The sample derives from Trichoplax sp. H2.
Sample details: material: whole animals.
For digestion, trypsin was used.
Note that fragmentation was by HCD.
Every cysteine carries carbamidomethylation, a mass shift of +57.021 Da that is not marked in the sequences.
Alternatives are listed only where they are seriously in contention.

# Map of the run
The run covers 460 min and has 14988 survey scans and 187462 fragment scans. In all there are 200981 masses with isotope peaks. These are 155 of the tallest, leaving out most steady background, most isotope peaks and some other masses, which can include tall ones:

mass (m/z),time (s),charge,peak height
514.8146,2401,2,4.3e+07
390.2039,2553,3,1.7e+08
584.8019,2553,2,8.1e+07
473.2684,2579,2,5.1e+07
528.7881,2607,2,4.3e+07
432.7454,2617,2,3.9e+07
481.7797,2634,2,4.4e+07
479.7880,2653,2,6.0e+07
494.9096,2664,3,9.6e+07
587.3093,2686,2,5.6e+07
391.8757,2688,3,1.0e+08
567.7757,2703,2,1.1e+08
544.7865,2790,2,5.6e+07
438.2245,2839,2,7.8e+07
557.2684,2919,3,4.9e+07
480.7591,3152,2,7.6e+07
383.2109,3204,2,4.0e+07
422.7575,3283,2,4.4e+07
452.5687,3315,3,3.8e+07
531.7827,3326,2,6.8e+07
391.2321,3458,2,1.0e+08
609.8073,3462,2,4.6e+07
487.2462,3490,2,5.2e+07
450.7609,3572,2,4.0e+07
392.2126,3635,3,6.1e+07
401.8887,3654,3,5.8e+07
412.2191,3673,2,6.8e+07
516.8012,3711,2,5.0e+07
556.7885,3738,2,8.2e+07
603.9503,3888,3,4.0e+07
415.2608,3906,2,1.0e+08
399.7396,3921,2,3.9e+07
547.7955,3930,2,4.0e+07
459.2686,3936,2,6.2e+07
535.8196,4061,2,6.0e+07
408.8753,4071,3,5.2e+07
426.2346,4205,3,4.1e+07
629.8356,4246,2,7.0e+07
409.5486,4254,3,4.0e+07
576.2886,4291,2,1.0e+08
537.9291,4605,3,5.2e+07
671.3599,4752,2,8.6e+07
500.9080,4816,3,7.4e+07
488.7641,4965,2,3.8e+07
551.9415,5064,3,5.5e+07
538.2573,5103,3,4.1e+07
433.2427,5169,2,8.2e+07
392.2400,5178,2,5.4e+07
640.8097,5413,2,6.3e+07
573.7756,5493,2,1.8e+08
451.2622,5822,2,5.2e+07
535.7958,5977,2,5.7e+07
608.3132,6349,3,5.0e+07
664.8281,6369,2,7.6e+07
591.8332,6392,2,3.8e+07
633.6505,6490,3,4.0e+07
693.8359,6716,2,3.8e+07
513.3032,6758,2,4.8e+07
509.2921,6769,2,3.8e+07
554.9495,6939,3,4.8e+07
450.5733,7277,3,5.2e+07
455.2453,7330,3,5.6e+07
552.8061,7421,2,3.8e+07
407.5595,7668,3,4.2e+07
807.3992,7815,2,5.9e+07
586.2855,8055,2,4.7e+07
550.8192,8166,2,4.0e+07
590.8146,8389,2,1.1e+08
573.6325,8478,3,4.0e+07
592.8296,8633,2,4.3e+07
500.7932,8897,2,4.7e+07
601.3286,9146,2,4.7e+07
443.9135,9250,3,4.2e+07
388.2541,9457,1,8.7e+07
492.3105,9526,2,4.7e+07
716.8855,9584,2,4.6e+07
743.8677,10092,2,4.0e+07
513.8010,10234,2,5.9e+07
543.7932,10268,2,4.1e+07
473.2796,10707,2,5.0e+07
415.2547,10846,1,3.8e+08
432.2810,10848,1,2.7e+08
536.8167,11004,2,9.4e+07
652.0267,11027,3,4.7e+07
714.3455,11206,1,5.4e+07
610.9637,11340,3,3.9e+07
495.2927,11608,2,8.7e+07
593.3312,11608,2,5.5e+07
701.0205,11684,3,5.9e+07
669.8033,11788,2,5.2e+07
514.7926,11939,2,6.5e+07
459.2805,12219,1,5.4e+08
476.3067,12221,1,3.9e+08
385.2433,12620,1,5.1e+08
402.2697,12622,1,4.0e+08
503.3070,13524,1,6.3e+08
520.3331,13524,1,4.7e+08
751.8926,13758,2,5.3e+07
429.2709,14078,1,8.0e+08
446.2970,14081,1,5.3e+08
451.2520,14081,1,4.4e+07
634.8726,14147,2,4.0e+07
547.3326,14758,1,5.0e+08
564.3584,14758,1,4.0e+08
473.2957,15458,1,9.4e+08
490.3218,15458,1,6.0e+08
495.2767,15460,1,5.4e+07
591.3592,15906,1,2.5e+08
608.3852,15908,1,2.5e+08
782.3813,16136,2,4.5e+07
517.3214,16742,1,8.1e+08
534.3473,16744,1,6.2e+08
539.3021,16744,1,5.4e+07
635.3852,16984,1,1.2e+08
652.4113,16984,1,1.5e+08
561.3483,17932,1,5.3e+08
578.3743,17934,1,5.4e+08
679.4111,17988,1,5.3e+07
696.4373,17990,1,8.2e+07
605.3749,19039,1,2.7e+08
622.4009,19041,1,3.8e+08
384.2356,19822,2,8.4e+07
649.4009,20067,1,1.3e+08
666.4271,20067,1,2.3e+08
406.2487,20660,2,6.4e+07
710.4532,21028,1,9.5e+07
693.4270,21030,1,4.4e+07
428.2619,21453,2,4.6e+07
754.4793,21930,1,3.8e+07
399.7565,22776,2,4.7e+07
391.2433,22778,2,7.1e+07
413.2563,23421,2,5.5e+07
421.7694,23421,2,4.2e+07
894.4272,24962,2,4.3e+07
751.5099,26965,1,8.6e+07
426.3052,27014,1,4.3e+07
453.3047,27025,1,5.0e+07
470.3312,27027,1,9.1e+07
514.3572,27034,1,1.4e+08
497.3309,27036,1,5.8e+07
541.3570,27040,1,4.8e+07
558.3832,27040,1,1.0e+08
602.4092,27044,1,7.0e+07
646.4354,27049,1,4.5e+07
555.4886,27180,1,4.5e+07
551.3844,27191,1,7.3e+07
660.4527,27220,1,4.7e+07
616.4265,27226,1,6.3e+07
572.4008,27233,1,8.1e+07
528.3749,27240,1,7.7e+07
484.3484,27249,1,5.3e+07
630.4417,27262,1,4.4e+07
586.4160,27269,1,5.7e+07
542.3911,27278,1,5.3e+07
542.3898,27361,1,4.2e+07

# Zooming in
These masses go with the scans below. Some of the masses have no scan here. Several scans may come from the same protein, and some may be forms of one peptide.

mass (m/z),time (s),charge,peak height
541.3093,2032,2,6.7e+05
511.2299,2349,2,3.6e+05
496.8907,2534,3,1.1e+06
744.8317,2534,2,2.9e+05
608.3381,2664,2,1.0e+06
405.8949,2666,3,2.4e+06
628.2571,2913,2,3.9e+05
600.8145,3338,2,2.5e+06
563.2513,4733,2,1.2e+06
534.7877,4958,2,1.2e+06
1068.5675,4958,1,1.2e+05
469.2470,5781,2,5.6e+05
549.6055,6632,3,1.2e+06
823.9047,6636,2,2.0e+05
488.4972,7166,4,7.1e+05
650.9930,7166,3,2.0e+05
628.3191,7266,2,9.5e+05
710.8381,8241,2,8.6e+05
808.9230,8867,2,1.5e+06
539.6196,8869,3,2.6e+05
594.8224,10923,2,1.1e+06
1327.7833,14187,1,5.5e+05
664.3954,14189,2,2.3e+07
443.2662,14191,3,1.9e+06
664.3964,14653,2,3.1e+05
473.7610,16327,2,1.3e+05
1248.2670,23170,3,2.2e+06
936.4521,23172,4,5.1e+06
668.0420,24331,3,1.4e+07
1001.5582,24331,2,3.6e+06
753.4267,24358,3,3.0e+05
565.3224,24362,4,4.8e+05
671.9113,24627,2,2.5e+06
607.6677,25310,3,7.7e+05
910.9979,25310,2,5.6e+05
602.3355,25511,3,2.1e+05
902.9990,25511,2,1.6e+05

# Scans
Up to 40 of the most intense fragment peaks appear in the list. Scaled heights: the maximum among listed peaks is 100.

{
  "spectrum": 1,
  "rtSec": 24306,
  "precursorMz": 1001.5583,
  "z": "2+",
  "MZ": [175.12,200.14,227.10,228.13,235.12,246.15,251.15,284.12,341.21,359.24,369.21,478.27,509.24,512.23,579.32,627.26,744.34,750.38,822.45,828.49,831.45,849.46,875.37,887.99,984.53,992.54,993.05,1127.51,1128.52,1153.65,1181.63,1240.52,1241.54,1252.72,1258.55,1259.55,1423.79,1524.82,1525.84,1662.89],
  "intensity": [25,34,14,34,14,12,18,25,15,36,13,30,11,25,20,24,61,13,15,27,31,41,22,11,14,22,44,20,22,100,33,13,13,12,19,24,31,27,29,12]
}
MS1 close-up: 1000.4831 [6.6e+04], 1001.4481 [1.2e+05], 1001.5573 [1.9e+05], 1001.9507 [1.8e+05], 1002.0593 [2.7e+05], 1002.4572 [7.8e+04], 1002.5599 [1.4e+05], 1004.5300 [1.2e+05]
Peak annotations:
  175.12 y1
  246.15 y2
  359.24 y3
  828.49 y7
  1153.65 y10
  1252.72 y11
  1423.79 y13
  1524.82 y14
  831.45 y15^2
  887.99 y16^2
  228.13 b2
  341.21 b3
  478.27 b4
  579.32 b5
  750.38 b7
  849.46 b8
  200.14 a2
  992.54 prec-H2O^2
  993.05 prec-NH3^2
  251.15 int LH
  1525.84 y14+i
Proposed peptide: NILHTGNVPLDQIIDIAR
ID confidence: secure
Source protein: Large ribosomal subunit protein uL11 (TRIADDRAFT_63074, B3RKQ0, Trichoplax adhaerens)
Further peaks fit a co-eluting peptide: HPWDDISYIMPEGLDDV (2+, m/z 1001.45): b2 235.12, y7 744.34, y8 875.37, b9 1127.51, b10 1258.55

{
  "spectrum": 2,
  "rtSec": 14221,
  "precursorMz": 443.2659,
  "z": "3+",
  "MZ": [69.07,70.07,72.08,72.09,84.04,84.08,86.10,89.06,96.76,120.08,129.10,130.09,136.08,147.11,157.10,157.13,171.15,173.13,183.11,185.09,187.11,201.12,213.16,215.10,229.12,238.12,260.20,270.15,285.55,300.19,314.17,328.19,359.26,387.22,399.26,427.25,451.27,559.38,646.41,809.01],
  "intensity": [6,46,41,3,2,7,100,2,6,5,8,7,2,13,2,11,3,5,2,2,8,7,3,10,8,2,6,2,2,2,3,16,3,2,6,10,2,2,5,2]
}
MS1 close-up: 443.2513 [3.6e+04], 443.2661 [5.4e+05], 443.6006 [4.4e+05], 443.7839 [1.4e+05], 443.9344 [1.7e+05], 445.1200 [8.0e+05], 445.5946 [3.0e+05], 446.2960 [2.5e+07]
Peak annotations:
  147.11 y1
  260.20 y2
  359.26 y3
  559.38 y5
  646.41 y6
  451.27 y9^2
  229.12 b2
  328.19 b3
  427.25 b4
  129.10 y1-H2O
  130.09 y1-NH3
  201.12 a2
  300.19 a3
  399.26 a4
  157.10 int PS-CO
  185.09 int PS
  187.11 int DV-CO
  213.16 int LV
  215.10 int DV
  314.17 int DVV
  387.22 int SSLV
  70.07 immonium P
  72.08 immonium V
  84.08 immonium K-NH3
  86.10 immonium L/I
Proposed peptide: IDVVPSASSLVIK
ID confidence: secure
Source protein: Large ribosomal subunit protein uL11 (TRIADDRAFT_63074, B3RKQ0, Trichoplax adhaerens)

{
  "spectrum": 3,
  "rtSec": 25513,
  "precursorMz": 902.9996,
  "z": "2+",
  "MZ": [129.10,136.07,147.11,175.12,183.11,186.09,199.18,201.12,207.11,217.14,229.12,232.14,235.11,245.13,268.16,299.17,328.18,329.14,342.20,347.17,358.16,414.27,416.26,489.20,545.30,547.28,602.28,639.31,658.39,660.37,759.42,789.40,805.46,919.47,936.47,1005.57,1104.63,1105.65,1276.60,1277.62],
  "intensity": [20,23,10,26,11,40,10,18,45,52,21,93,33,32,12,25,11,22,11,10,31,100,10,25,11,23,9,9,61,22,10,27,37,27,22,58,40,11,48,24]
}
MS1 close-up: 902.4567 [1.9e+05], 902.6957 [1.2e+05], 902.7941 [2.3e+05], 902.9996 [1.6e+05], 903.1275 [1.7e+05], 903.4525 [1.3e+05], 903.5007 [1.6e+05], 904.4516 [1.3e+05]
Peak annotations:
  147.11 y1
  414.27 y4
  658.39 y6
  805.46 y7
  1005.57 y9
  1104.63 y10
  245.13 b2
  489.20 b4
  602.28 b5
  129.10 y1-H2O
  217.14 a2
  268.16 int PGI
  328.18 int DLV
  358.16 int LED
Proposed peptide: MLEDLVVSLFPFPGIK
ID confidence: secure
Source protein: Signal peptidase complex subunit 1 (TRIADDRAFT_57735, B3S097, Trichoplax adhaerens)
Further peaks fit a co-eluting peptide: SFVDLDLLLGQIDPDQFELTVDGR (3+, m/z 902.46): y1 175.12, y2 232.14, b2 235.11, y3 347.17, y5 547.28, y6 660.37, y7 789.40, y8 936.47

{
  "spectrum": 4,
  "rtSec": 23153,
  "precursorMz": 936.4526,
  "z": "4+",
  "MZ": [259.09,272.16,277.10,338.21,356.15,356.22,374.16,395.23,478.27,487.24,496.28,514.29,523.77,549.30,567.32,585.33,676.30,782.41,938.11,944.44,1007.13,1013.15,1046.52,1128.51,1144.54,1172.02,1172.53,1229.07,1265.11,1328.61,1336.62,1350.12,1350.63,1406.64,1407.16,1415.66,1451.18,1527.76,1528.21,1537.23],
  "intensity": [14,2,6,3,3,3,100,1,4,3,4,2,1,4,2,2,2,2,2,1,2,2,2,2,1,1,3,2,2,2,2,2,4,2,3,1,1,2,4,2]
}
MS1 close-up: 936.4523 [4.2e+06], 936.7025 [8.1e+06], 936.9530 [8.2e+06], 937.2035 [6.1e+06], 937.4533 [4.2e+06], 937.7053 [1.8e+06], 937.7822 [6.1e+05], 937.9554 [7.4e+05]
Peak annotations:
  277.10 y2
  374.16 y3
  487.24 y4
  1415.66 y26^2
  356.22 b3
  514.29 b5
  585.33 b6
  1265.11 b23^2
  1407.16 b26^2
  259.09 y2-H2O
  356.15 y3-H2O
  1406.64 y26-H2O^2
  338.21 b3-H2O
  395.23 b4-H2O
  496.28 b5-H2O
  567.32 b6-H2O
  782.41 b8-H2O
  1528.21 b29-NH3^2
  272.16 int LGT
Proposed peptide: EILGTAQSLGCTVEQQHPHDVIDGINDGSIAIPEE
ID confidence: probable
Source protein: Large ribosomal subunit protein uL11 (TRIADDRAFT_63074, B3RKQ0, Trichoplax adhaerens)

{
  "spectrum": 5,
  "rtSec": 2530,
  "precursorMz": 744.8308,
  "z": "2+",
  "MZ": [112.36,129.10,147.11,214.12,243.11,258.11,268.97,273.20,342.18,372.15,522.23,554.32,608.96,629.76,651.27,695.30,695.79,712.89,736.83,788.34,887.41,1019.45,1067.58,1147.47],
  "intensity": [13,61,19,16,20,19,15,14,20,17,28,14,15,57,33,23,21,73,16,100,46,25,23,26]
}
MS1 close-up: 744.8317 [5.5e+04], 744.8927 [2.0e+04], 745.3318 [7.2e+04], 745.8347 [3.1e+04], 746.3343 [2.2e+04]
Peak annotations:
  147.11 y1
  522.23 y4
  651.27 y5
  788.34 y6
  887.41 y7
  695.30 y11^2
  214.12 b2
  342.18 b3
  129.10 y1-H2O
  629.76 y10-NH3^2
  243.11 int NQ
  258.11 int QE
  372.15 int NQE
Proposed peptide: VNQEMVHECNTK
ID confidence: secure
Source protein: oxaloacetate tautomerase (TRIADDRAFT_32597, B3SB69, Trichoplax adhaerens)

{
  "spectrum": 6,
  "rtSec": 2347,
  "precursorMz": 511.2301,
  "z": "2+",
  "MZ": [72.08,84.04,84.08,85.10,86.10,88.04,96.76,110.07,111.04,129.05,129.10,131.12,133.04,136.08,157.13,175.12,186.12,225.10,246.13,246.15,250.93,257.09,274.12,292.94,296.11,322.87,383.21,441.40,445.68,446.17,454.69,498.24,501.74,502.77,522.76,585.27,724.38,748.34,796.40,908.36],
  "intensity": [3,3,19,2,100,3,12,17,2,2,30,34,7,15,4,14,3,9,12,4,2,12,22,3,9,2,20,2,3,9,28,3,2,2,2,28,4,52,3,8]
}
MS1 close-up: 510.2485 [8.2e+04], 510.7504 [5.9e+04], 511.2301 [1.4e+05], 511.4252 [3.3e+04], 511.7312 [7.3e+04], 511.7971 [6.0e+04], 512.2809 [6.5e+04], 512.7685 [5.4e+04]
Peak annotations:
  175.12 y1
  246.15 y2
  383.21 y3
  498.24 y4
  585.27 y5
  748.34 y6
  908.36 y7
  454.69 y7^2
  274.12 b2
  445.68 y7-H2O^2
  446.17 y7-NH3^2
  246.13 a2
  86.10 immonium L/I
  88.04 immonium D
  110.07 immonium H
  133.04 immonium C(cam)
  136.08 immonium Y
Proposed peptide: ICYSDHAR
ID confidence: secure
Source protein: Gamma-butyrobetaine dioxygenase (TRIADDRAFT_25346, B3RYG1, Trichoplax adhaerens)

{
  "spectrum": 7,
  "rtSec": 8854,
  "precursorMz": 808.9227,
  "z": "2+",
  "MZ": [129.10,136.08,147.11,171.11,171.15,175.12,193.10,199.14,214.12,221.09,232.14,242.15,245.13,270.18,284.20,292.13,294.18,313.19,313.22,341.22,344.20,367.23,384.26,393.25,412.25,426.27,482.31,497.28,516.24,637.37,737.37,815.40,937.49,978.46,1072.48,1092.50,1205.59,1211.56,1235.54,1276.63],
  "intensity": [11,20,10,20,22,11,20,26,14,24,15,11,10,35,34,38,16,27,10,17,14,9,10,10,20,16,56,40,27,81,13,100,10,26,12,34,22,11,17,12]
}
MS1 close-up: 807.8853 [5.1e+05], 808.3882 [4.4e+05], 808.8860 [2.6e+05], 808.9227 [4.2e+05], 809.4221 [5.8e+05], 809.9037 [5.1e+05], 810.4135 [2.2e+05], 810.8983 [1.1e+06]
Peak annotations:
  175.12 y1
  232.14 y2
  815.40 y8
  978.46 y9
  1092.50 y10
  1205.59 y11
  1276.63 y12
  199.14 b2
  270.18 b3
  341.22 b4
  412.25 b5
  171.15 a2
  313.22 a4
  384.26 a5
  214.12 int AAA
  242.15 int VAA
  313.19 int VAAA
  136.08 immonium Y
Proposed peptide: VVAAALNYPSQAAEGR
ID confidence: secure
Source protein: oxaloacetate tautomerase (TRIADDRAFT_32597, B3SB69, Trichoplax adhaerens)

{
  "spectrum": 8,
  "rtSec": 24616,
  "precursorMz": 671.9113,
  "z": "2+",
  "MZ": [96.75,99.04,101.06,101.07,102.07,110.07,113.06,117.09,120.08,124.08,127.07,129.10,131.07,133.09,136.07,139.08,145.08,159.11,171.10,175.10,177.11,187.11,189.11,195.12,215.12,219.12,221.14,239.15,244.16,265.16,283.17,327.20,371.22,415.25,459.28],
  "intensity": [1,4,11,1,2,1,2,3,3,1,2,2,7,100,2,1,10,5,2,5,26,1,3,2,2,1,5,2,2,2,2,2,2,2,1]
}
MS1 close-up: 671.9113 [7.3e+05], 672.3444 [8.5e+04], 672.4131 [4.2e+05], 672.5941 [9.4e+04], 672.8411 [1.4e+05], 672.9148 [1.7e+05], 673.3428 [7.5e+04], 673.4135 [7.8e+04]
Peak annotations: none made
Proposed peptide: unknown

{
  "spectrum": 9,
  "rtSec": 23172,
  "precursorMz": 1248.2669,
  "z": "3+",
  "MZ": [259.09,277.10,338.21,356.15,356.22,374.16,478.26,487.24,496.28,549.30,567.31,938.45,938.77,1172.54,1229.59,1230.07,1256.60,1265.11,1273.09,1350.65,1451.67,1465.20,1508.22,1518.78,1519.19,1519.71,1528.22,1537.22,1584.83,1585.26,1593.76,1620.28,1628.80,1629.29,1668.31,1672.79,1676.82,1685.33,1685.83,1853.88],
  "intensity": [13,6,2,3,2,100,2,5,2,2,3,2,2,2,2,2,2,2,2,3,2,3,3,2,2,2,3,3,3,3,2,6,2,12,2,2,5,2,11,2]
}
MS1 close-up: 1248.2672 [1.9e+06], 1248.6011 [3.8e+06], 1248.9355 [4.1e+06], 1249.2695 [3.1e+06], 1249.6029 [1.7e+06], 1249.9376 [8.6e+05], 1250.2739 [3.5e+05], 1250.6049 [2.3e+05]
Same neutral mass as scan 4, at another charge and at about the same time. The peaks in common include scan 4's b3, b23^2, y2, y3 and y4.
Peak annotations:
  277.10 y2
  374.16 y3
  487.24 y4
  1256.60 y23^2
  356.22 b3
  1265.11 b23^2
  1628.80 b31^2
  1685.33 b32^2
  259.09 y2-H2O
  356.15 y3-H2O
  338.21 b3-H2O
  496.28 b5-H2O
  567.31 b6-H2O
  1528.22 b29-NH3^2
  1620.28 b31-NH3^2
  1676.82 b32-NH3^2
Proposed peptide: EILGTAQSLGCTVEQQHPHDVIDGINDGSIAIPEE
ID confidence: uncertain
Source protein: Large ribosomal subunit protein uL11 (TRIADDRAFT_63074, B3RKQ0, Trichoplax adhaerens), if the peptide is right

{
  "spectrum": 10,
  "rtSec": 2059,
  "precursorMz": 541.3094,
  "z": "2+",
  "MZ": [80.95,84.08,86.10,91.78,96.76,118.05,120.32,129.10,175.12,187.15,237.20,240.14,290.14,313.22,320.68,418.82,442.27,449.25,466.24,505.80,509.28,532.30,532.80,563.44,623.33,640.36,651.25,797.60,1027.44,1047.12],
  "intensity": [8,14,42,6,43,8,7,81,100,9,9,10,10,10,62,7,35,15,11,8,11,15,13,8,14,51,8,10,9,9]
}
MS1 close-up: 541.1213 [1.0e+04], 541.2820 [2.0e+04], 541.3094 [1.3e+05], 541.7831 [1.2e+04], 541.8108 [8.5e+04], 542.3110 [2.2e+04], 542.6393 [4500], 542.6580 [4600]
Peak annotations:
  175.12 y1
  290.14 y2
  640.36 y5
  320.68 y5^2
  449.25 y7^2
  505.80 y8^2
  313.22 b3
  442.27 b4
  623.33 y5-NH3
  532.30 prec-H2O^2
  532.80 prec-NH3^2
  84.08 immonium K-NH3
  86.10 immonium L/I
Proposed peptide: ALKEPPRDR
ID confidence: probable
Source protein: Large ribosomal subunit protein uL11 (TRIADDRAFT_63074, B3RKQ0, Trichoplax adhaerens)

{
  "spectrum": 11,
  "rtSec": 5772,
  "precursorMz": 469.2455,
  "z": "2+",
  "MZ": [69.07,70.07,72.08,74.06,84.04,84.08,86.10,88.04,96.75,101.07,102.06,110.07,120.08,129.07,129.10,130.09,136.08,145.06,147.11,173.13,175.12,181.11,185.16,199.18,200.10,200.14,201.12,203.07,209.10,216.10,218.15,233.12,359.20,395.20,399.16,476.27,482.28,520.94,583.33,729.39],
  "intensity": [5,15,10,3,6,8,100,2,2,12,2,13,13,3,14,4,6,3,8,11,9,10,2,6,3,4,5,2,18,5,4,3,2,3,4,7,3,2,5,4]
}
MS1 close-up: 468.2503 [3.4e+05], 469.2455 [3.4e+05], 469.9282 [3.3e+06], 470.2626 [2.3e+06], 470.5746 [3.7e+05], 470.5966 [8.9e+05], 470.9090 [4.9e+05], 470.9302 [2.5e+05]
Peak annotations: none made
Proposed peptide: no confident match

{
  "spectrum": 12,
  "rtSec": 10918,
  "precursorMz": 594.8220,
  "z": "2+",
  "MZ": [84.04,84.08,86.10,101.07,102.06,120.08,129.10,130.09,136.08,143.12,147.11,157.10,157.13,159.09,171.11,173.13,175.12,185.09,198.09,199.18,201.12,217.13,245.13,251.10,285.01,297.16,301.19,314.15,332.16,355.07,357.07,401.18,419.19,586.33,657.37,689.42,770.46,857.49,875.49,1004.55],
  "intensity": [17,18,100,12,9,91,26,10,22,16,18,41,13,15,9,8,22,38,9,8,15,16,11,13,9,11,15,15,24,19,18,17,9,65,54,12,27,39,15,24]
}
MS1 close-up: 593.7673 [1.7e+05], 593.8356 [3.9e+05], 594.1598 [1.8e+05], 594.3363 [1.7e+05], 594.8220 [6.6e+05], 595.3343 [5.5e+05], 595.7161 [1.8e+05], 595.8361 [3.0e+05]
Peak annotations:
  175.12 y1
  586.33 y5
  657.37 y6
  770.46 y7
  857.49 y8
  1004.55 y9
  185.09 b2
  332.16 b3
  419.19 b4
  314.15 b3-H2O
  401.18 b4-H2O
  157.10 a2
  173.13 int SL-CO
  201.12 int SL
  217.13 int PF-CO
  245.13 int PF
  86.10 immonium L/I
  120.08 immonium F
Proposed peptide: SPFSLAPNSLR
ID confidence: secure
Source protein: Gamma-butyrobetaine dioxygenase (TRIADDRAFT_25346, B3RYG1, Trichoplax adhaerens)

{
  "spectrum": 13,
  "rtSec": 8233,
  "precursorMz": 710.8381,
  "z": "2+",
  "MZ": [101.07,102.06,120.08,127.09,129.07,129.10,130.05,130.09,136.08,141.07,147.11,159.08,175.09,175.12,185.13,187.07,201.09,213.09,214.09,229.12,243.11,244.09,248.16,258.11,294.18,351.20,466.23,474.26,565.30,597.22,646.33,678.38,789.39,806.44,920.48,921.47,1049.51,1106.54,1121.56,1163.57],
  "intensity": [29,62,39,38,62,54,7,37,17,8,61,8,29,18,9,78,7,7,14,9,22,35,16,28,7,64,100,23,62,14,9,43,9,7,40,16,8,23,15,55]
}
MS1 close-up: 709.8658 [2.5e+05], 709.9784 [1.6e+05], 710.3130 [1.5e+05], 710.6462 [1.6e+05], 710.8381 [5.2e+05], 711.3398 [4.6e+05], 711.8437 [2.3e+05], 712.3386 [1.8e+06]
Peak annotations:
  147.11 y1
  294.18 y2
  351.20 y3
  466.23 y4
  565.30 y5
  678.38 y6
  806.44 y7
  920.48 y8
  1049.51 y9
  1106.54 y10
  1163.57 y11
  129.07 b2
  258.11 b3
  129.10 y1-H2O
  130.09 y1-NH3
  597.22 b7-H2O
  101.07 a2
  159.08 int GE-CO
  187.07 int GE
  243.11 int NQ
  244.09 int EN
  102.06 immonium E
  120.08 immonium F
Proposed peptide: AGEGGENQLVDGFK
ID confidence: secure
Source protein: Gamma-butyrobetaine dioxygenase (TRIADDRAFT_25346, B3RYG1, Trichoplax adhaerens)

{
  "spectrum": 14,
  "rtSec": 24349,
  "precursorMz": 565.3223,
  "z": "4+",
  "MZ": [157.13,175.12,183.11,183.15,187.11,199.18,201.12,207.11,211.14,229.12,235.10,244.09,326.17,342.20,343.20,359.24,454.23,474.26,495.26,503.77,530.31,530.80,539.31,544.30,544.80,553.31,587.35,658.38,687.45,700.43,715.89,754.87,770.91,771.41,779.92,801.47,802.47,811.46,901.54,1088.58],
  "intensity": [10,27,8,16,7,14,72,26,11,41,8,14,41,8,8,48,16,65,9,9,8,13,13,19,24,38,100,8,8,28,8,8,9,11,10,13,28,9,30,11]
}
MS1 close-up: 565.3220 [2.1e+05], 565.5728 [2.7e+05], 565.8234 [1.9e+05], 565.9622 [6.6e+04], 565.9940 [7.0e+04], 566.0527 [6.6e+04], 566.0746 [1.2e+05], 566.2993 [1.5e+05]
Peak annotations:
  175.12 y1
  359.24 y3
  474.26 y4
  587.35 y5
  700.43 y6
  503.77 b9^2
  553.31 b10^2
  658.38 b12^2
  715.89 b13^2
  779.92 b14^2
  811.46 y7-NH3
  495.26 b9-NH3^2
  1088.58 b10-NH3
  544.30 b10-H2O^2
  544.80 b10-NH3^2
  770.91 b14-H2O^2
  771.41 b14-NH3^2
  183.15 int PL-CO
  201.12 int LD-CO
  211.14 int PL
  229.12 int LD
  244.09 int DQ
  326.17 int PLD
  342.20 int IID
  454.23 int PLDQ
Proposed peptide: QKNILHTGNVPLDQIIDIAR
ID confidence: probable
Source protein: Large ribosomal subunit protein uL11 (TRIADDRAFT_63074, B3RKQ0, Trichoplax adhaerens)

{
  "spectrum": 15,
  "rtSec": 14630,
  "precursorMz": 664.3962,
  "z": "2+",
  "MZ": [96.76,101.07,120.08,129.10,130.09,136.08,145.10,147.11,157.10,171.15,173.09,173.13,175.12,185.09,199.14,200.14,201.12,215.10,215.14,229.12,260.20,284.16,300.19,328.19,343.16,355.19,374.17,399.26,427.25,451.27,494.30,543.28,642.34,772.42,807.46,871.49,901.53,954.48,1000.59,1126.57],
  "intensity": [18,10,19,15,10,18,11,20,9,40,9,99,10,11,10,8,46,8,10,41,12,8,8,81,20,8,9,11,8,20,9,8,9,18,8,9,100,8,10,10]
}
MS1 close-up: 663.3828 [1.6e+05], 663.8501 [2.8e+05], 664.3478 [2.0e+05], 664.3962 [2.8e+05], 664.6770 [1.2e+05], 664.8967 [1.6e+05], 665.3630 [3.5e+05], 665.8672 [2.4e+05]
The same neutral mass as scan 2, at another charge, but 7 min later. Shared peaks include scan 2's b2, b3, b4, y1, y2 and y9^2.
Peak annotations:
  147.11 y1
  260.20 y2
  901.53 y9
  451.27 y9^2
  1000.59 y10
  229.12 b2
  328.19 b3
  427.25 b4
  129.10 y1-H2O
  130.09 y1-NH3
  201.12 a2
  300.19 a3
  399.26 a4
  157.10 int PS-CO
  171.15 int VV-CO
  185.09 int PS
  199.14 int VV
  215.10 int DV
  284.16 int VPS
  343.16 int PSAS
  355.19 int VPSA
  543.28 int PSASSL
Proposed peptide: IDVVPSASSLVIK
ID confidence: probable
Source protein: Large ribosomal subunit protein uL11 (TRIADDRAFT_63074, B3RKQ0, Trichoplax adhaerens)

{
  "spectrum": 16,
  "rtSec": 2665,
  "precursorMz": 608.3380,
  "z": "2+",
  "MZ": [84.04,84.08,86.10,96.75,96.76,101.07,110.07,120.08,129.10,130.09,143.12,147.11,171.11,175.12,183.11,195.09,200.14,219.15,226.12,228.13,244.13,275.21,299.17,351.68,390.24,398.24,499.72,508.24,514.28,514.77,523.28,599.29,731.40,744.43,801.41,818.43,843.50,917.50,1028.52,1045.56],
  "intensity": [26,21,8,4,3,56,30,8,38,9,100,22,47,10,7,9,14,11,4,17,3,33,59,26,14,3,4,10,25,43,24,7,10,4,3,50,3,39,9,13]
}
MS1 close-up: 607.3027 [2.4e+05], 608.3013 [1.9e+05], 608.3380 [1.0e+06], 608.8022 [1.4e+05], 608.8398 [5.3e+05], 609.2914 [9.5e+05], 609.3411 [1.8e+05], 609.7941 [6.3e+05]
Peak annotations:
  147.11 y1
  275.21 y2
  390.24 y3
  731.40 y6
  818.43 y7
  917.50 y8
  1045.56 y9
  523.28 y9^2
  171.11 b2
  299.17 b3
  398.24 b4
  129.10 y1-H2O
  130.09 y1-NH3
  801.41 y7-NH3
  514.28 y9-H2O^2
  514.77 y9-NH3^2
  143.12 a2
  200.14 int VQ-CO
  228.13 int VQ
  244.13 int DK
  84.04 immonium Q-NH3
  84.08 immonium K-NH3
  86.10 immonium L/I
  101.07 immonium Q
Proposed peptide: AVQVSNNIDKK
ID confidence: secure
Source protein: Gamma-butyrobetaine dioxygenase (TRIADDRAFT_25346, B3RYG1, Trichoplax adhaerens)

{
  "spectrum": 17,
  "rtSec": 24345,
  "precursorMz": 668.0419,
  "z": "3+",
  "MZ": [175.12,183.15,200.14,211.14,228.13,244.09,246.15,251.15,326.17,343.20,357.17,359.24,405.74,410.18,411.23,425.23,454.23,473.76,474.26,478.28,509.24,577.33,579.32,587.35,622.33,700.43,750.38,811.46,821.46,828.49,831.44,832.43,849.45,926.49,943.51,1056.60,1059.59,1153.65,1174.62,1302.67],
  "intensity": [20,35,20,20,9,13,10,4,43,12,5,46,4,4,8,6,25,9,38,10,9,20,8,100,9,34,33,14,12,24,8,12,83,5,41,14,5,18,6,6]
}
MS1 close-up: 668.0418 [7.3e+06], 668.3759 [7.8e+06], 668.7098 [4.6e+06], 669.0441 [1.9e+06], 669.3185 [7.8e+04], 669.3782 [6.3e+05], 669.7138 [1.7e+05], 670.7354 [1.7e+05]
The same neutral mass as scan 1, in a different charge state. Shared peaks include scan 1's b7, b8, y1, y2, y3, y7, y10 and y15^2.
Peak annotations:
  175.12 y1
  246.15 y2
  359.24 y3
  474.26 y4
  587.35 y5
  700.43 y6
  828.49 y7
  943.51 y8
  1056.60 y9
  1153.65 y10
  577.33 y10^2
  831.44 y15^2
  228.13 b2
  478.28 b4
  579.32 b5
  750.38 b7
  849.45 b8
  425.23 b8^2
  473.76 b9^2
  1059.59 b10
  1174.62 b11
  1302.67 b12
  811.46 y7-NH3
  405.74 y7-H2O^2
  926.49 y8-NH3
  832.43 b8-NH3
  200.14 a2
  821.46 a8
  183.15 int PL-CO
  211.14 int PL
  244.09 int DQ
  251.15 int LH
  326.17 int PLD
  357.17 int LDQ
  410.18 int HTGN
  454.23 int PLDQ
Proposed peptide: NILHTGNVPLDQIIDIAR
ID confidence: secure
Source protein: Large ribosomal subunit protein uL11 (TRIADDRAFT_63074, B3RKQ0, Trichoplax adhaerens)

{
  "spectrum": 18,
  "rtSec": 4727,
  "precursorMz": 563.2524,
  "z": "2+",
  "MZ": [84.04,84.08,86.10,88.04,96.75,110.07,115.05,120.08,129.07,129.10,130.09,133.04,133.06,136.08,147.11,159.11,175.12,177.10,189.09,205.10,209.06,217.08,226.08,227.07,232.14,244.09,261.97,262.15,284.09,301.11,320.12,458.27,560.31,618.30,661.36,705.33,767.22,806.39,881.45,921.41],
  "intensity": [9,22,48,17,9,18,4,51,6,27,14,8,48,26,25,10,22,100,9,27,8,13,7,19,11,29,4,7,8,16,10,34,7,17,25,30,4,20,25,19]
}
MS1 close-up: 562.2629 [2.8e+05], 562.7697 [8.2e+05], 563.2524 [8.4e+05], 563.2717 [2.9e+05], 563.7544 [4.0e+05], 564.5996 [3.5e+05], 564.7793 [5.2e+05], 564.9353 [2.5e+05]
Peak annotations:
  175.12 y1
  262.15 y2
  458.27 y4
  618.30 y5
  705.33 y6
  806.39 y7
  921.41 y8
  205.10 b2
  320.12 b3
  177.10 a2
  189.09 int TS
  217.08 int DT
  88.04 immonium D
  120.08 immonium F
  133.04 immonium C(cam)
Proposed peptide: GFDTSCPVSR
ID confidence: secure
Source protein: oxaloacetate tautomerase (TRIADDRAFT_32597, B3SB69, Trichoplax adhaerens)
Further peaks fit a co-eluting peptide: DQGYTNTLGR (2+, m/z 562.77): y2 232.14, b2 244.09, b3 301.11, y5 560.31, y6 661.36, y8 881.45

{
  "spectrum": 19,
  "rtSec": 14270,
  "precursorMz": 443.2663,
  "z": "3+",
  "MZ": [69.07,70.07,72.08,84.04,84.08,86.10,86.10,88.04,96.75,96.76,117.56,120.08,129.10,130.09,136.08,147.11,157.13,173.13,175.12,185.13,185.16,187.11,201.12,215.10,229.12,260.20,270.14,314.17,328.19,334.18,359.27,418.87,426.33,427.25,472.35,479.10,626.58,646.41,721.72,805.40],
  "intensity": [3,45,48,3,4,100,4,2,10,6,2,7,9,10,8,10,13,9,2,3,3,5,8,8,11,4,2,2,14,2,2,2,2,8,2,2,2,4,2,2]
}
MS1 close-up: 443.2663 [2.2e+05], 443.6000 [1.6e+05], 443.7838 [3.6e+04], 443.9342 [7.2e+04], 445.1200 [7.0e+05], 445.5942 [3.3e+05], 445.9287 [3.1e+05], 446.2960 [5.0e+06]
Same neutral mass as scan 15, at another charge, but 6 min earlier. Recurring here: scan 15's b2, b3, b4, y1 and y2.
Peak annotations:
  147.11 y1
  260.20 y2
  359.27 y3
  472.35 y4
  646.41 y6
  229.12 b2
  328.19 b3
  427.25 b4
  129.10 y1-H2O
  130.09 y1-NH3
  201.12 a2
  187.11 int DV-CO
  215.10 int DV
  314.17 int DVV
  70.07 immonium P
  72.08 immonium V
  84.08 immonium K-NH3
  86.10 immonium L/I
  88.04 immonium D
Proposed peptide: IDVVPSASSLVIK
ID confidence: secure
Source protein: Large ribosomal subunit protein uL11 (TRIADDRAFT_63074, B3RKQ0, Trichoplax adhaerens)

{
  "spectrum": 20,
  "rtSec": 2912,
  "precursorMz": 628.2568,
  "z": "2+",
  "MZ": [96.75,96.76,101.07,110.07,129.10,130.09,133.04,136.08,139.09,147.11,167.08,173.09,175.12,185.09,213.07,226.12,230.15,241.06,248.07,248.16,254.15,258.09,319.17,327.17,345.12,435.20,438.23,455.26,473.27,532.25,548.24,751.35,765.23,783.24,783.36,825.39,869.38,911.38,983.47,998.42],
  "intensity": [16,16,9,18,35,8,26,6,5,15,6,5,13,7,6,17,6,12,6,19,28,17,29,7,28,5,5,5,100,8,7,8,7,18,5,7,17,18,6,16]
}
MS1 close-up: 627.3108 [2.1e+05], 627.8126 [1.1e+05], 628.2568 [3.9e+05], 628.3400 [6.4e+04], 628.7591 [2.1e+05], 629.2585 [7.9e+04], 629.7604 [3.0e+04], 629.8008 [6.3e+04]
Peak annotations:
  147.11 y1
  248.16 y2
  473.27 y4
  751.35 y6
  911.38 y7
  998.42 y8
  548.24 y9^2
  258.09 b2
  345.12 b3
  783.24 b6
  129.10 y1-H2O
  130.09 y1-NH3
  230.15 y2-H2O
  455.26 y4-H2O
  765.23 b6-H2O
  133.04 a1
  167.08 int PS-H2O
  185.09 int PS
  226.12 int PQ
  248.07 int SC
  327.17 int PQT
  101.07 immonium Q
  136.08 immonium Y
Proposed peptide: CPSCYDPQTK
ID confidence: secure
Source protein: Gamma-butyrobetaine dioxygenase (TRIADDRAFT_25346, B3RYG1, Trichoplax adhaerens)

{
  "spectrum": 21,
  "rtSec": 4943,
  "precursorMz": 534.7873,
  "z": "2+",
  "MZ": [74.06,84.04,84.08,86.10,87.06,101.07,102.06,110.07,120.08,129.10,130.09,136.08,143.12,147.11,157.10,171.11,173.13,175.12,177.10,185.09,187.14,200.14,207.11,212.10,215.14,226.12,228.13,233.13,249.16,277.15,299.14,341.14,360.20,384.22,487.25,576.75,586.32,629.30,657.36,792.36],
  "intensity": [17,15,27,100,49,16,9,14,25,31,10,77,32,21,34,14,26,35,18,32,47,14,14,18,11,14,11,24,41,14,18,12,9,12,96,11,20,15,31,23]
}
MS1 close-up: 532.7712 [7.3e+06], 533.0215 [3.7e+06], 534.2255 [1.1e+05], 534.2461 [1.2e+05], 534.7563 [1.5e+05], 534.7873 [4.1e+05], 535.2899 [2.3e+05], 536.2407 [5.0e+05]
Peak annotations:
  147.11 y1
  487.25 y4
  586.32 y5
  657.36 y6
  185.09 b2
  299.14 b3
  129.10 y1-H2O
  130.09 y1-NH3
  157.10 a2
  341.14 int PQD
  84.04 immonium Q-NH3
  84.08 immonium K-NH3
  86.10 immonium L/I
  87.06 immonium N
  101.07 immonium Q
Proposed peptide: SPNLAVPQDK
ID confidence: secure
Source protein: Gamma-butyrobetaine dioxygenase (TRIADDRAFT_25346, B3RYG1, Trichoplax adhaerens)

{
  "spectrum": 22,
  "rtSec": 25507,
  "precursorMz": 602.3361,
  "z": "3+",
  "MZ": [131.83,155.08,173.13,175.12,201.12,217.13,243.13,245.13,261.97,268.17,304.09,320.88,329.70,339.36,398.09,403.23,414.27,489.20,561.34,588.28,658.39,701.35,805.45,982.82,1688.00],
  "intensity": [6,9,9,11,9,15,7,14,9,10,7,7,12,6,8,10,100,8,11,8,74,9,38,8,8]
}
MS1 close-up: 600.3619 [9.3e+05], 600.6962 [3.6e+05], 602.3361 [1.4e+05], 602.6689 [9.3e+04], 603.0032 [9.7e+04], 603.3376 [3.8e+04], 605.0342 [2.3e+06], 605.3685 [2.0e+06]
The same neutral mass as scan 3, in a different charge state and at about the same time. Recurring here: scan 3's b2, b4, y4, y6 and y7.
Peak annotations:
  414.27 y4
  561.34 y5
  658.39 y6
  329.70 y6^2
  805.45 y7
  403.23 y7^2
  245.13 b2
  489.20 b4
  701.35 b6
  217.13 a2
  155.08 int PG
  173.13 int SL-CO
  201.12 int SL
  243.13 int LE
  268.17 int PGI
Proposed peptide: MLEDLVVSLFPFPGIK
ID confidence: probable
Source protein: Signal peptidase complex subunit 1 (TRIADDRAFT_57735, B3S097, Trichoplax adhaerens)

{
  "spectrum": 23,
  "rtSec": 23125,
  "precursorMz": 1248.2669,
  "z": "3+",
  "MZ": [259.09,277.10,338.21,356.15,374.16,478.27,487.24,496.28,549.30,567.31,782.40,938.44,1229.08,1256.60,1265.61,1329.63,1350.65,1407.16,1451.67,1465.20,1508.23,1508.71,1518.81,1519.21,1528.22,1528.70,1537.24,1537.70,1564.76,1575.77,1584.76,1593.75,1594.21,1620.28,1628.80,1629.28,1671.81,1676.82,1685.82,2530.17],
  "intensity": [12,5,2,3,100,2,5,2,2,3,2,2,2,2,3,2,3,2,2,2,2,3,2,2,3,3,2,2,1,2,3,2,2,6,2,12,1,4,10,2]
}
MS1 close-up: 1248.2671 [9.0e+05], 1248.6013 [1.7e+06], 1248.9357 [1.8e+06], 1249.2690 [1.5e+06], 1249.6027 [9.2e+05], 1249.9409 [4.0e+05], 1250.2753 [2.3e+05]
The same neutral mass as scan 4, in a different charge state and at about the same time. Shared peaks include scan 4's y2, y3 and y4.
Peak annotations:
  277.10 y2
  374.16 y3
  487.24 y4
  1329.63 y13
  1256.60 y23^2
  1628.80 b31^2
  259.09 y2-H2O
  356.15 y3-H2O
  338.21 b3-H2O
  496.28 b5-H2O
  567.31 b6-H2O
  782.40 b8-H2O
  1528.22 b29-NH3^2
  1584.76 b30-NH3^2
  1620.28 b31-NH3^2
  1676.82 b32-NH3^2
Proposed peptide: EILGTAQSLGCTVEQQHPHDVIDGINDGSIAIPEE
ID confidence: uncertain
Source protein: Large ribosomal subunit protein uL11 (TRIADDRAFT_63074, B3RKQ0, Trichoplax adhaerens), if the peptide is right

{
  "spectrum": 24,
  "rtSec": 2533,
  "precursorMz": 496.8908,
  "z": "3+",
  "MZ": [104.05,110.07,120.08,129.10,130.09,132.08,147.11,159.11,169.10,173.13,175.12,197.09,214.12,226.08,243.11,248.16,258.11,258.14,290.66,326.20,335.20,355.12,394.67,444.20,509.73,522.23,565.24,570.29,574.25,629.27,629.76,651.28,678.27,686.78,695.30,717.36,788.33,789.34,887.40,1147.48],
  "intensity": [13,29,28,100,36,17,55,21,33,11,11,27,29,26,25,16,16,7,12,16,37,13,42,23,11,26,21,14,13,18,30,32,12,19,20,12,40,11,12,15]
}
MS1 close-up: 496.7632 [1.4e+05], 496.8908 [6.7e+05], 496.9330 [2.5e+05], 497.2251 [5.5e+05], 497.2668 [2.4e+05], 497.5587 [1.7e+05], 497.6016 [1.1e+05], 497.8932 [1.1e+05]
Same neutral mass as scan 5, at another charge and at about the same time. Shared peaks include scan 5's b2, y1, y4, y5, y6, y7 and y11^2.
Peak annotations:
  147.11 y1
  248.16 y2
  522.23 y4
  651.28 y5
  788.33 y6
  394.67 y6^2
  887.40 y7
  444.20 y7^2
  509.73 y8^2
  1147.48 y9
  574.25 y9^2
  695.30 y11^2
  214.12 b2
  129.10 y1-H2O
  130.09 y1-NH3
  565.24 y9-H2O^2
  629.27 y10-H2O^2
  629.76 y10-NH3^2
  686.78 y11-NH3^2
  197.09 b2-NH3
  243.11 int NQ
  258.11 int QE
  104.05 immonium M
  110.07 immonium H
Proposed peptide: VNQEMVHECNTK
ID confidence: secure
Source protein: oxaloacetate tautomerase (TRIADDRAFT_32597, B3SB69, Trichoplax adhaerens)

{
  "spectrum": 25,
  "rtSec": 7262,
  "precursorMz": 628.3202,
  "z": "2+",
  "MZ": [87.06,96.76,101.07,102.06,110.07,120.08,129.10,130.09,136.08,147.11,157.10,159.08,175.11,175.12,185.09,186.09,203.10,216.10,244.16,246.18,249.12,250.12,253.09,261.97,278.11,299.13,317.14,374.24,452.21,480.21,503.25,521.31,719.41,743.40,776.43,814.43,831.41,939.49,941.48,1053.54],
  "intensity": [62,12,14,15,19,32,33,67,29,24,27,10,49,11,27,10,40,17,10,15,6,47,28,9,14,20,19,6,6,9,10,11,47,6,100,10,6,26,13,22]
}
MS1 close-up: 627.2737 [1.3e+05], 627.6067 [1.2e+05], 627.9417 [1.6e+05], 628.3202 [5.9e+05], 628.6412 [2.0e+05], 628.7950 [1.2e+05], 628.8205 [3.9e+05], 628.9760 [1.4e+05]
Peak annotations:
  147.11 y1
  246.18 y2
  374.24 y3
  521.31 y4
  719.41 y6
  776.43 y7
  939.49 y8
  1053.54 y9
  203.10 b2
  317.14 b3
  480.21 b4
  129.10 y1-H2O
  130.09 y1-NH3
  185.09 b2-H2O
  299.13 b3-H2O
  175.11 a2
  452.21 a4
  216.10 int TN
  249.12 int TF
  250.12 int NY-CO
  278.11 int NY
  87.06 immonium N
  101.07 immonium Q
  120.08 immonium F
  136.08 immonium Y
Proposed peptide: TTNYGPTFQVK
ID confidence: secure
Source protein: Gamma-butyrobetaine dioxygenase (TRIADDRAFT_25346, B3RYG1, Trichoplax adhaerens)

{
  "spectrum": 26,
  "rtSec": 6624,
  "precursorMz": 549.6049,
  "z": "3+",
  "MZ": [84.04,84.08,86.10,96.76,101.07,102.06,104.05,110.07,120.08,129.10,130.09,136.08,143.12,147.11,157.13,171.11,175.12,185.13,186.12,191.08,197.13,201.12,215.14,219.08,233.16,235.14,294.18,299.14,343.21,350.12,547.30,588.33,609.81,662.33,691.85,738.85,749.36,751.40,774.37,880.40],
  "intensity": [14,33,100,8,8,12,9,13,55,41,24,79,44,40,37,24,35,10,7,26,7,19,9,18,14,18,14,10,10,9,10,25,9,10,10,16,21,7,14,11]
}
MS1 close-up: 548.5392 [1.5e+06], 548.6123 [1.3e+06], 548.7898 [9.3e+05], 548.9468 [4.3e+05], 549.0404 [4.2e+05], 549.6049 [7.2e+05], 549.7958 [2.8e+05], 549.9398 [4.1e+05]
Peak annotations:
  147.11 y1
  294.18 y2
  609.81 y10^2
  738.85 y12^2
  774.37 y13^2
  171.11 b2
  129.10 y1-H2O
  130.09 y1-NH3
  143.12 a2
  84.04 immonium E-H2O
  84.08 immonium K-NH3
  86.10 immonium L/I
  102.06 immonium E
  120.08 immonium F
Proposed peptide: VAEELRDNEPEAFK
ID confidence: probable
Source protein: Gamma-butyrobetaine dioxygenase (TRIADDRAFT_25346, B3RYG1, Trichoplax adhaerens)
Further peaks fit a co-eluting peptide: M(ox)AMSDVLCR (2+, m/z 549.74): y1 175.12, b2 219.08, b3 350.12, y4 547.30, y5 662.33, y6 749.36, y7 880.40

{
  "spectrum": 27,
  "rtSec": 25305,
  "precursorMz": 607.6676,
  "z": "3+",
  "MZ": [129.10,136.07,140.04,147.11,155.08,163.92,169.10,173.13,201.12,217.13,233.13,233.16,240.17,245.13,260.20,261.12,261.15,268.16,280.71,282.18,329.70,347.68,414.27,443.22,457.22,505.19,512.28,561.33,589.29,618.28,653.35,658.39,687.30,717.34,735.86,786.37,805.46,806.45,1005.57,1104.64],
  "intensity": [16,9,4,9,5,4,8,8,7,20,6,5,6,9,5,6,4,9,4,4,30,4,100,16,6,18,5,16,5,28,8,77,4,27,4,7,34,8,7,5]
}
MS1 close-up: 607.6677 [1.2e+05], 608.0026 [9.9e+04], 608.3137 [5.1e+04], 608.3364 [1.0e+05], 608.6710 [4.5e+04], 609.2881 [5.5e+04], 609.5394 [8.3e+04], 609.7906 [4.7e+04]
Compared with scan 22, this peptide measures about 15.99 Da heavier. Recurring here: scan 22's y4, y5, y6, y6^2 and y7. Moved by the same mass: that scan's b2 to 261.12, b4 to 505.19, b6 to 717.34.
Peak annotations:
  147.11 y1
  260.20 y2
  414.27 y4
  561.33 y5
  658.39 y6
  329.70 y6^2
  805.46 y7
  1005.57 y9
  1104.64 y10
  261.12 b2
  505.19 b4
  618.28 b5
  717.34 b6
  129.10 y1-H2O
  653.35 b6-CH4SO
  233.13 a2
  155.08 int PG
  173.13 int SL-CO
  201.12 int SL
  217.13 int FP-CO
  245.13 int FP
  268.16 int PGI
  512.28 int PFPGI
Proposed peptide: M(ox)LEDLVVSLFPFPGIK
ID confidence: secure
Source protein: Signal peptidase complex subunit 1 (TRIADDRAFT_57735, B3S097, Trichoplax adhaerens)

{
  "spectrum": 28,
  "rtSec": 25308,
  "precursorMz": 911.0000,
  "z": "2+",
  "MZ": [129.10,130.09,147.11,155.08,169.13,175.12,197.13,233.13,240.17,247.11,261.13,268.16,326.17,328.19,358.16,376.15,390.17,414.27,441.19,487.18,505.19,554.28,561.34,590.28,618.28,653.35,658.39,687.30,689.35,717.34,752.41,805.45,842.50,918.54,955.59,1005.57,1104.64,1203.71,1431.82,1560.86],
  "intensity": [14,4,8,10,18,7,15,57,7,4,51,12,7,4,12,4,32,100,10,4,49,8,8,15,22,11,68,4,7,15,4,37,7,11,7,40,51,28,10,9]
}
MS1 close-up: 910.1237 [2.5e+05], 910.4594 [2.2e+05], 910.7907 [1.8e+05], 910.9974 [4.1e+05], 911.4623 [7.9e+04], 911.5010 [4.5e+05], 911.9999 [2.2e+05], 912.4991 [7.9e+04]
The same neutral mass as scan 27, at another charge and at about the same time. The peaks in common include that scan's b6, y1, y4, y5, y6, y7, y9 and y10.
Peak annotations:
  147.11 y1
  414.27 y4
  561.34 y5
  658.39 y6
  805.45 y7
  918.54 y8
  1005.57 y9
  1104.64 y10
  1203.71 y11
  1431.82 y13
  1560.86 y14
  261.13 b2
  390.17 b3
  505.19 b4
  618.28 b5
  717.34 b6
  129.10 y1-H2O
  130.09 y1-NH3
  197.13 b2-CH4SO
  326.17 b3-CH4SO
  441.19 b4-CH4SO
  487.18 b4-H2O
  554.28 b5-CH4SO
  653.35 b6-CH4SO
  752.41 b7-CH4SO
  233.13 a2
  590.28 a5
  689.35 a6
  155.08 int PG
  268.16 int PGI
  328.19 int DLV
  358.16 int LED
Proposed peptide: M(ox)LEDLVVSLFPFPGIK
ID confidence: secure
Source protein: Signal peptidase complex subunit 1 (TRIADDRAFT_57735, B3S097, Trichoplax adhaerens)

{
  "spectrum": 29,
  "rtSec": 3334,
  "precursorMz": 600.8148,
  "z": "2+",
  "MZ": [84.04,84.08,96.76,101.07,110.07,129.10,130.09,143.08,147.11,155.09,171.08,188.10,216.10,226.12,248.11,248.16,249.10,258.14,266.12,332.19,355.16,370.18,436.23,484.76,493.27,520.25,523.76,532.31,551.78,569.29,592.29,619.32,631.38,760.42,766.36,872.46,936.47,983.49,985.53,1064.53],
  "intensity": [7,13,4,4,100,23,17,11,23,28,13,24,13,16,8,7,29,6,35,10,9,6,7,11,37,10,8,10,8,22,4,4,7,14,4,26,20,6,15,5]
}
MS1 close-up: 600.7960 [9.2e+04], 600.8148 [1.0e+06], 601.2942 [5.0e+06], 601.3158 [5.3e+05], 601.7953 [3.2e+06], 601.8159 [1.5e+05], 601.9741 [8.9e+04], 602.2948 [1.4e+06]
Peak annotations:
  147.11 y1
  248.16 y2
  532.31 y5
  631.38 y6
  760.42 y7
  985.53 y9
  493.27 y9^2
  216.10 b2
  129.10 y1-H2O
  130.09 y1-NH3
  258.14 y5-NH3^2
  436.23 y8-NH3^2
  484.76 y9-NH3^2
  188.10 a2
  355.16 int PQE
  84.04 immonium E-H2O
  84.08 immonium K-NH3
  101.07 immonium Q
Proposed peptide: NTPQEVGQVTK
ID confidence: secure
Source protein: Gamma-butyrobetaine dioxygenase (TRIADDRAFT_25346, B3RYG1, Trichoplax adhaerens)

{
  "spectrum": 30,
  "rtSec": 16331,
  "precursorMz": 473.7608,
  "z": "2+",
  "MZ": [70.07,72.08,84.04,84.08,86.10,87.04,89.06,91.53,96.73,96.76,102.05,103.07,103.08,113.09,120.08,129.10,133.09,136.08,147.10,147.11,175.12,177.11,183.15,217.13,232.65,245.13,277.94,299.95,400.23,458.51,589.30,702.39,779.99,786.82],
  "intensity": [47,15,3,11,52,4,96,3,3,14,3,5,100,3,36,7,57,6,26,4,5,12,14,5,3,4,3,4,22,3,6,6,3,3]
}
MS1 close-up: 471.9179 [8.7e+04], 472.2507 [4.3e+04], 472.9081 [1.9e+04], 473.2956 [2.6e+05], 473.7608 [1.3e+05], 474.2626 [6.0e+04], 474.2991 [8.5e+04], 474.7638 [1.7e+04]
Peak annotations:
  175.12 y1
  589.30 y4
  702.39 y5
  400.23 y6^2
  245.13 b2
  217.13 a2
  70.07 immonium P
  86.10 immonium L/I
  120.08 immonium F
Proposed peptide: FPLDWLR
ID confidence: uncertain
Source protein: Gamma-butyrobetaine dioxygenase (TRIADDRAFT_25346, B3RYG1, Trichoplax adhaerens), if the peptide is right

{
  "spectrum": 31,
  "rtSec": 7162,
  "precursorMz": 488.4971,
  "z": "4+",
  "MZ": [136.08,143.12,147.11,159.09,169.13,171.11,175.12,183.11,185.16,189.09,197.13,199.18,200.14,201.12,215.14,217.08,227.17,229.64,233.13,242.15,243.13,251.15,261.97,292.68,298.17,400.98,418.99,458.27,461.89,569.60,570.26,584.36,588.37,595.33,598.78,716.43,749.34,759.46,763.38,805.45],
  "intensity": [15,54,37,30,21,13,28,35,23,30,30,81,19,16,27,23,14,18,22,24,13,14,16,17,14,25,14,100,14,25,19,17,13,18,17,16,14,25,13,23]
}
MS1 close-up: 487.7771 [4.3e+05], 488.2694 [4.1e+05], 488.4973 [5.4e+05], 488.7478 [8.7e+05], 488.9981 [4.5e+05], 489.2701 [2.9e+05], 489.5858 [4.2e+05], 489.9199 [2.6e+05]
Peak annotations:
  175.12 y1
  458.27 y4
  229.64 y4^2
  595.33 y5
  298.17 y5^2
  598.78 y10^2
  749.34 y12^2
  227.17 b2
  199.18 a2
  159.09 immonium W
Proposed peptide: IIQVDWKDDNEHPVSR
ID confidence: probable
Source protein: Gamma-butyrobetaine dioxygenase (TRIADDRAFT_25346, B3RYG1, Trichoplax adhaerens)

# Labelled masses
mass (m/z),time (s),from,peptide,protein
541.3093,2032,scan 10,ALKEPPRDR,Large ribosomal subunit protein uL11 (B3RKQ0)
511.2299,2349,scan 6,ICYSDHAR,Gamma-butyrobetaine dioxygenase (B3RYG1)
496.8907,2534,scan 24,VNQEMVHECNTK,oxaloacetate tautomerase (B3SB69)
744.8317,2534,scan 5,VNQEMVHECNTK,oxaloacetate tautomerase (B3SB69)
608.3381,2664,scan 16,AVQVSNNIDKK,Gamma-butyrobetaine dioxygenase (B3RYG1)
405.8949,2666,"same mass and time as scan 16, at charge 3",AVQVSNNIDKK,Gamma-butyrobetaine dioxygenase (B3RYG1)
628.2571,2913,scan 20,CPSCYDPQTK,Gamma-butyrobetaine dioxygenase (B3RYG1)
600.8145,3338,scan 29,NTPQEVGQVTK,Gamma-butyrobetaine dioxygenase (B3RYG1)
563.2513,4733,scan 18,GFDTSCPVSR,oxaloacetate tautomerase (B3SB69)
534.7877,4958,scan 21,SPNLAVPQDK,Gamma-butyrobetaine dioxygenase (B3RYG1)
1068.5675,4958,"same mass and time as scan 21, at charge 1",SPNLAVPQDK,Gamma-butyrobetaine dioxygenase (B3RYG1)
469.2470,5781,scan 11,unknown,-
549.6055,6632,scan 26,VAEELRDNEPEAFK,Gamma-butyrobetaine dioxygenase (B3RYG1)
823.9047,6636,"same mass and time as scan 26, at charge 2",VAEELRDNEPEAFK,Gamma-butyrobetaine dioxygenase (B3RYG1)
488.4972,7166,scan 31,IIQVDWKDDNEHPVSR,Gamma-butyrobetaine dioxygenase (B3RYG1)
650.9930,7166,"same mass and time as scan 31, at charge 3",IIQVDWKDDNEHPVSR,Gamma-butyrobetaine dioxygenase (B3RYG1)
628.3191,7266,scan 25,TTNYGPTFQVK,Gamma-butyrobetaine dioxygenase (B3RYG1)
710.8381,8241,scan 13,AGEGGENQLVDGFK,Gamma-butyrobetaine dioxygenase (B3RYG1)
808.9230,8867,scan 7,VVAAALNYPSQAAEGR,oxaloacetate tautomerase (B3SB69)
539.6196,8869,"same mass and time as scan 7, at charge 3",VVAAALNYPSQAAEGR,oxaloacetate tautomerase (B3SB69)
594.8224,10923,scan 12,SPFSLAPNSLR,Gamma-butyrobetaine dioxygenase (B3RYG1)
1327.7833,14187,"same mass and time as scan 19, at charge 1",IDVVPSASSLVIK,Large ribosomal subunit protein uL11 (B3RKQ0)
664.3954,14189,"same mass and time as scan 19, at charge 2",IDVVPSASSLVIK,Large ribosomal subunit protein uL11 (B3RKQ0)
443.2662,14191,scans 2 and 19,IDVVPSASSLVIK,Large ribosomal subunit protein uL11 (B3RKQ0)
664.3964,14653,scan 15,IDVVPSASSLVIK,Large ribosomal subunit protein uL11 (B3RKQ0)
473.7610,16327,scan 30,FPLDWLR (uncertain),"Gamma-butyrobetaine dioxygenase (B3RYG1), if the peptide is right"
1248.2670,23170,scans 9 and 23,EILGTAQSLGCTVEQQHPHDVIDGINDGSIAIPEE (uncertain),"Large ribosomal subunit protein uL11 (B3RKQ0), if the peptide is right"
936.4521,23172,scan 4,EILGTAQSLGCTVEQQHPHDVIDGINDGSIAIPEE,Large ribosomal subunit protein uL11 (B3RKQ0)
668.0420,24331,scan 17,NILHTGNVPLDQIIDIAR,Large ribosomal subunit protein uL11 (B3RKQ0)
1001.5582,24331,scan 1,NILHTGNVPLDQIIDIAR,Large ribosomal subunit protein uL11 (B3RKQ0)
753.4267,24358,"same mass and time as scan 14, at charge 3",QKNILHTGNVPLDQIIDIAR,Large ribosomal subunit protein uL11 (B3RKQ0)
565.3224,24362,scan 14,QKNILHTGNVPLDQIIDIAR,Large ribosomal subunit protein uL11 (B3RKQ0)
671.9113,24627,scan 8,unknown,-
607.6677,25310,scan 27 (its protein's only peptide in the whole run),M(ox)LEDLVVSLFPFPGIK,Signal peptidase complex subunit 1 (B3S097) (rests on one peptide)
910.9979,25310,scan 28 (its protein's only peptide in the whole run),M(ox)LEDLVVSLFPFPGIK,Signal peptidase complex subunit 1 (B3S097) (rests on one peptide)
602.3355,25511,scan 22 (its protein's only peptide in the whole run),MLEDLVVSLFPFPGIK,Signal peptidase complex subunit 1 (B3S097) (rests on one peptide)
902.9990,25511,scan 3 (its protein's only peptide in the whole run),MLEDLVVSLFPFPGIK,Signal peptidase complex subunit 1 (B3S097) (rests on one peptide)

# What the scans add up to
- Scans 1, 2, 4, 10, 14, 15, 17 and 19: 5 peptides of Large ribosomal subunit protein uL11 (TRIADDRAFT_63074, B3RKQ0, Trichoplax adhaerens). These scans cover residues 71-92, 95-114 and 131-165 of its 165 residues. Scans 9 and 23 may belong here too.
- Scans 5, 7, 18 and 24: 3 peptides of oxaloacetate tautomerase (TRIADDRAFT_32597, B3SB69, Trichoplax adhaerens). These scans cover residues 11-26, 109-118 and 137-148 of its 205 residues.
- Scans 6, 12, 13, 16, 20, 21, 25, 26, 29 and 31: 10 peptides of Gamma-butyrobetaine dioxygenase (TRIADDRAFT_25346, B3RYG1, Trichoplax adhaerens). These scans cover residues 42-52, 77-86, 114-129, 200-210, 220-230, 269-296, 335-352 and 396-406 of its 438 residues. Scan 30 may belong here too.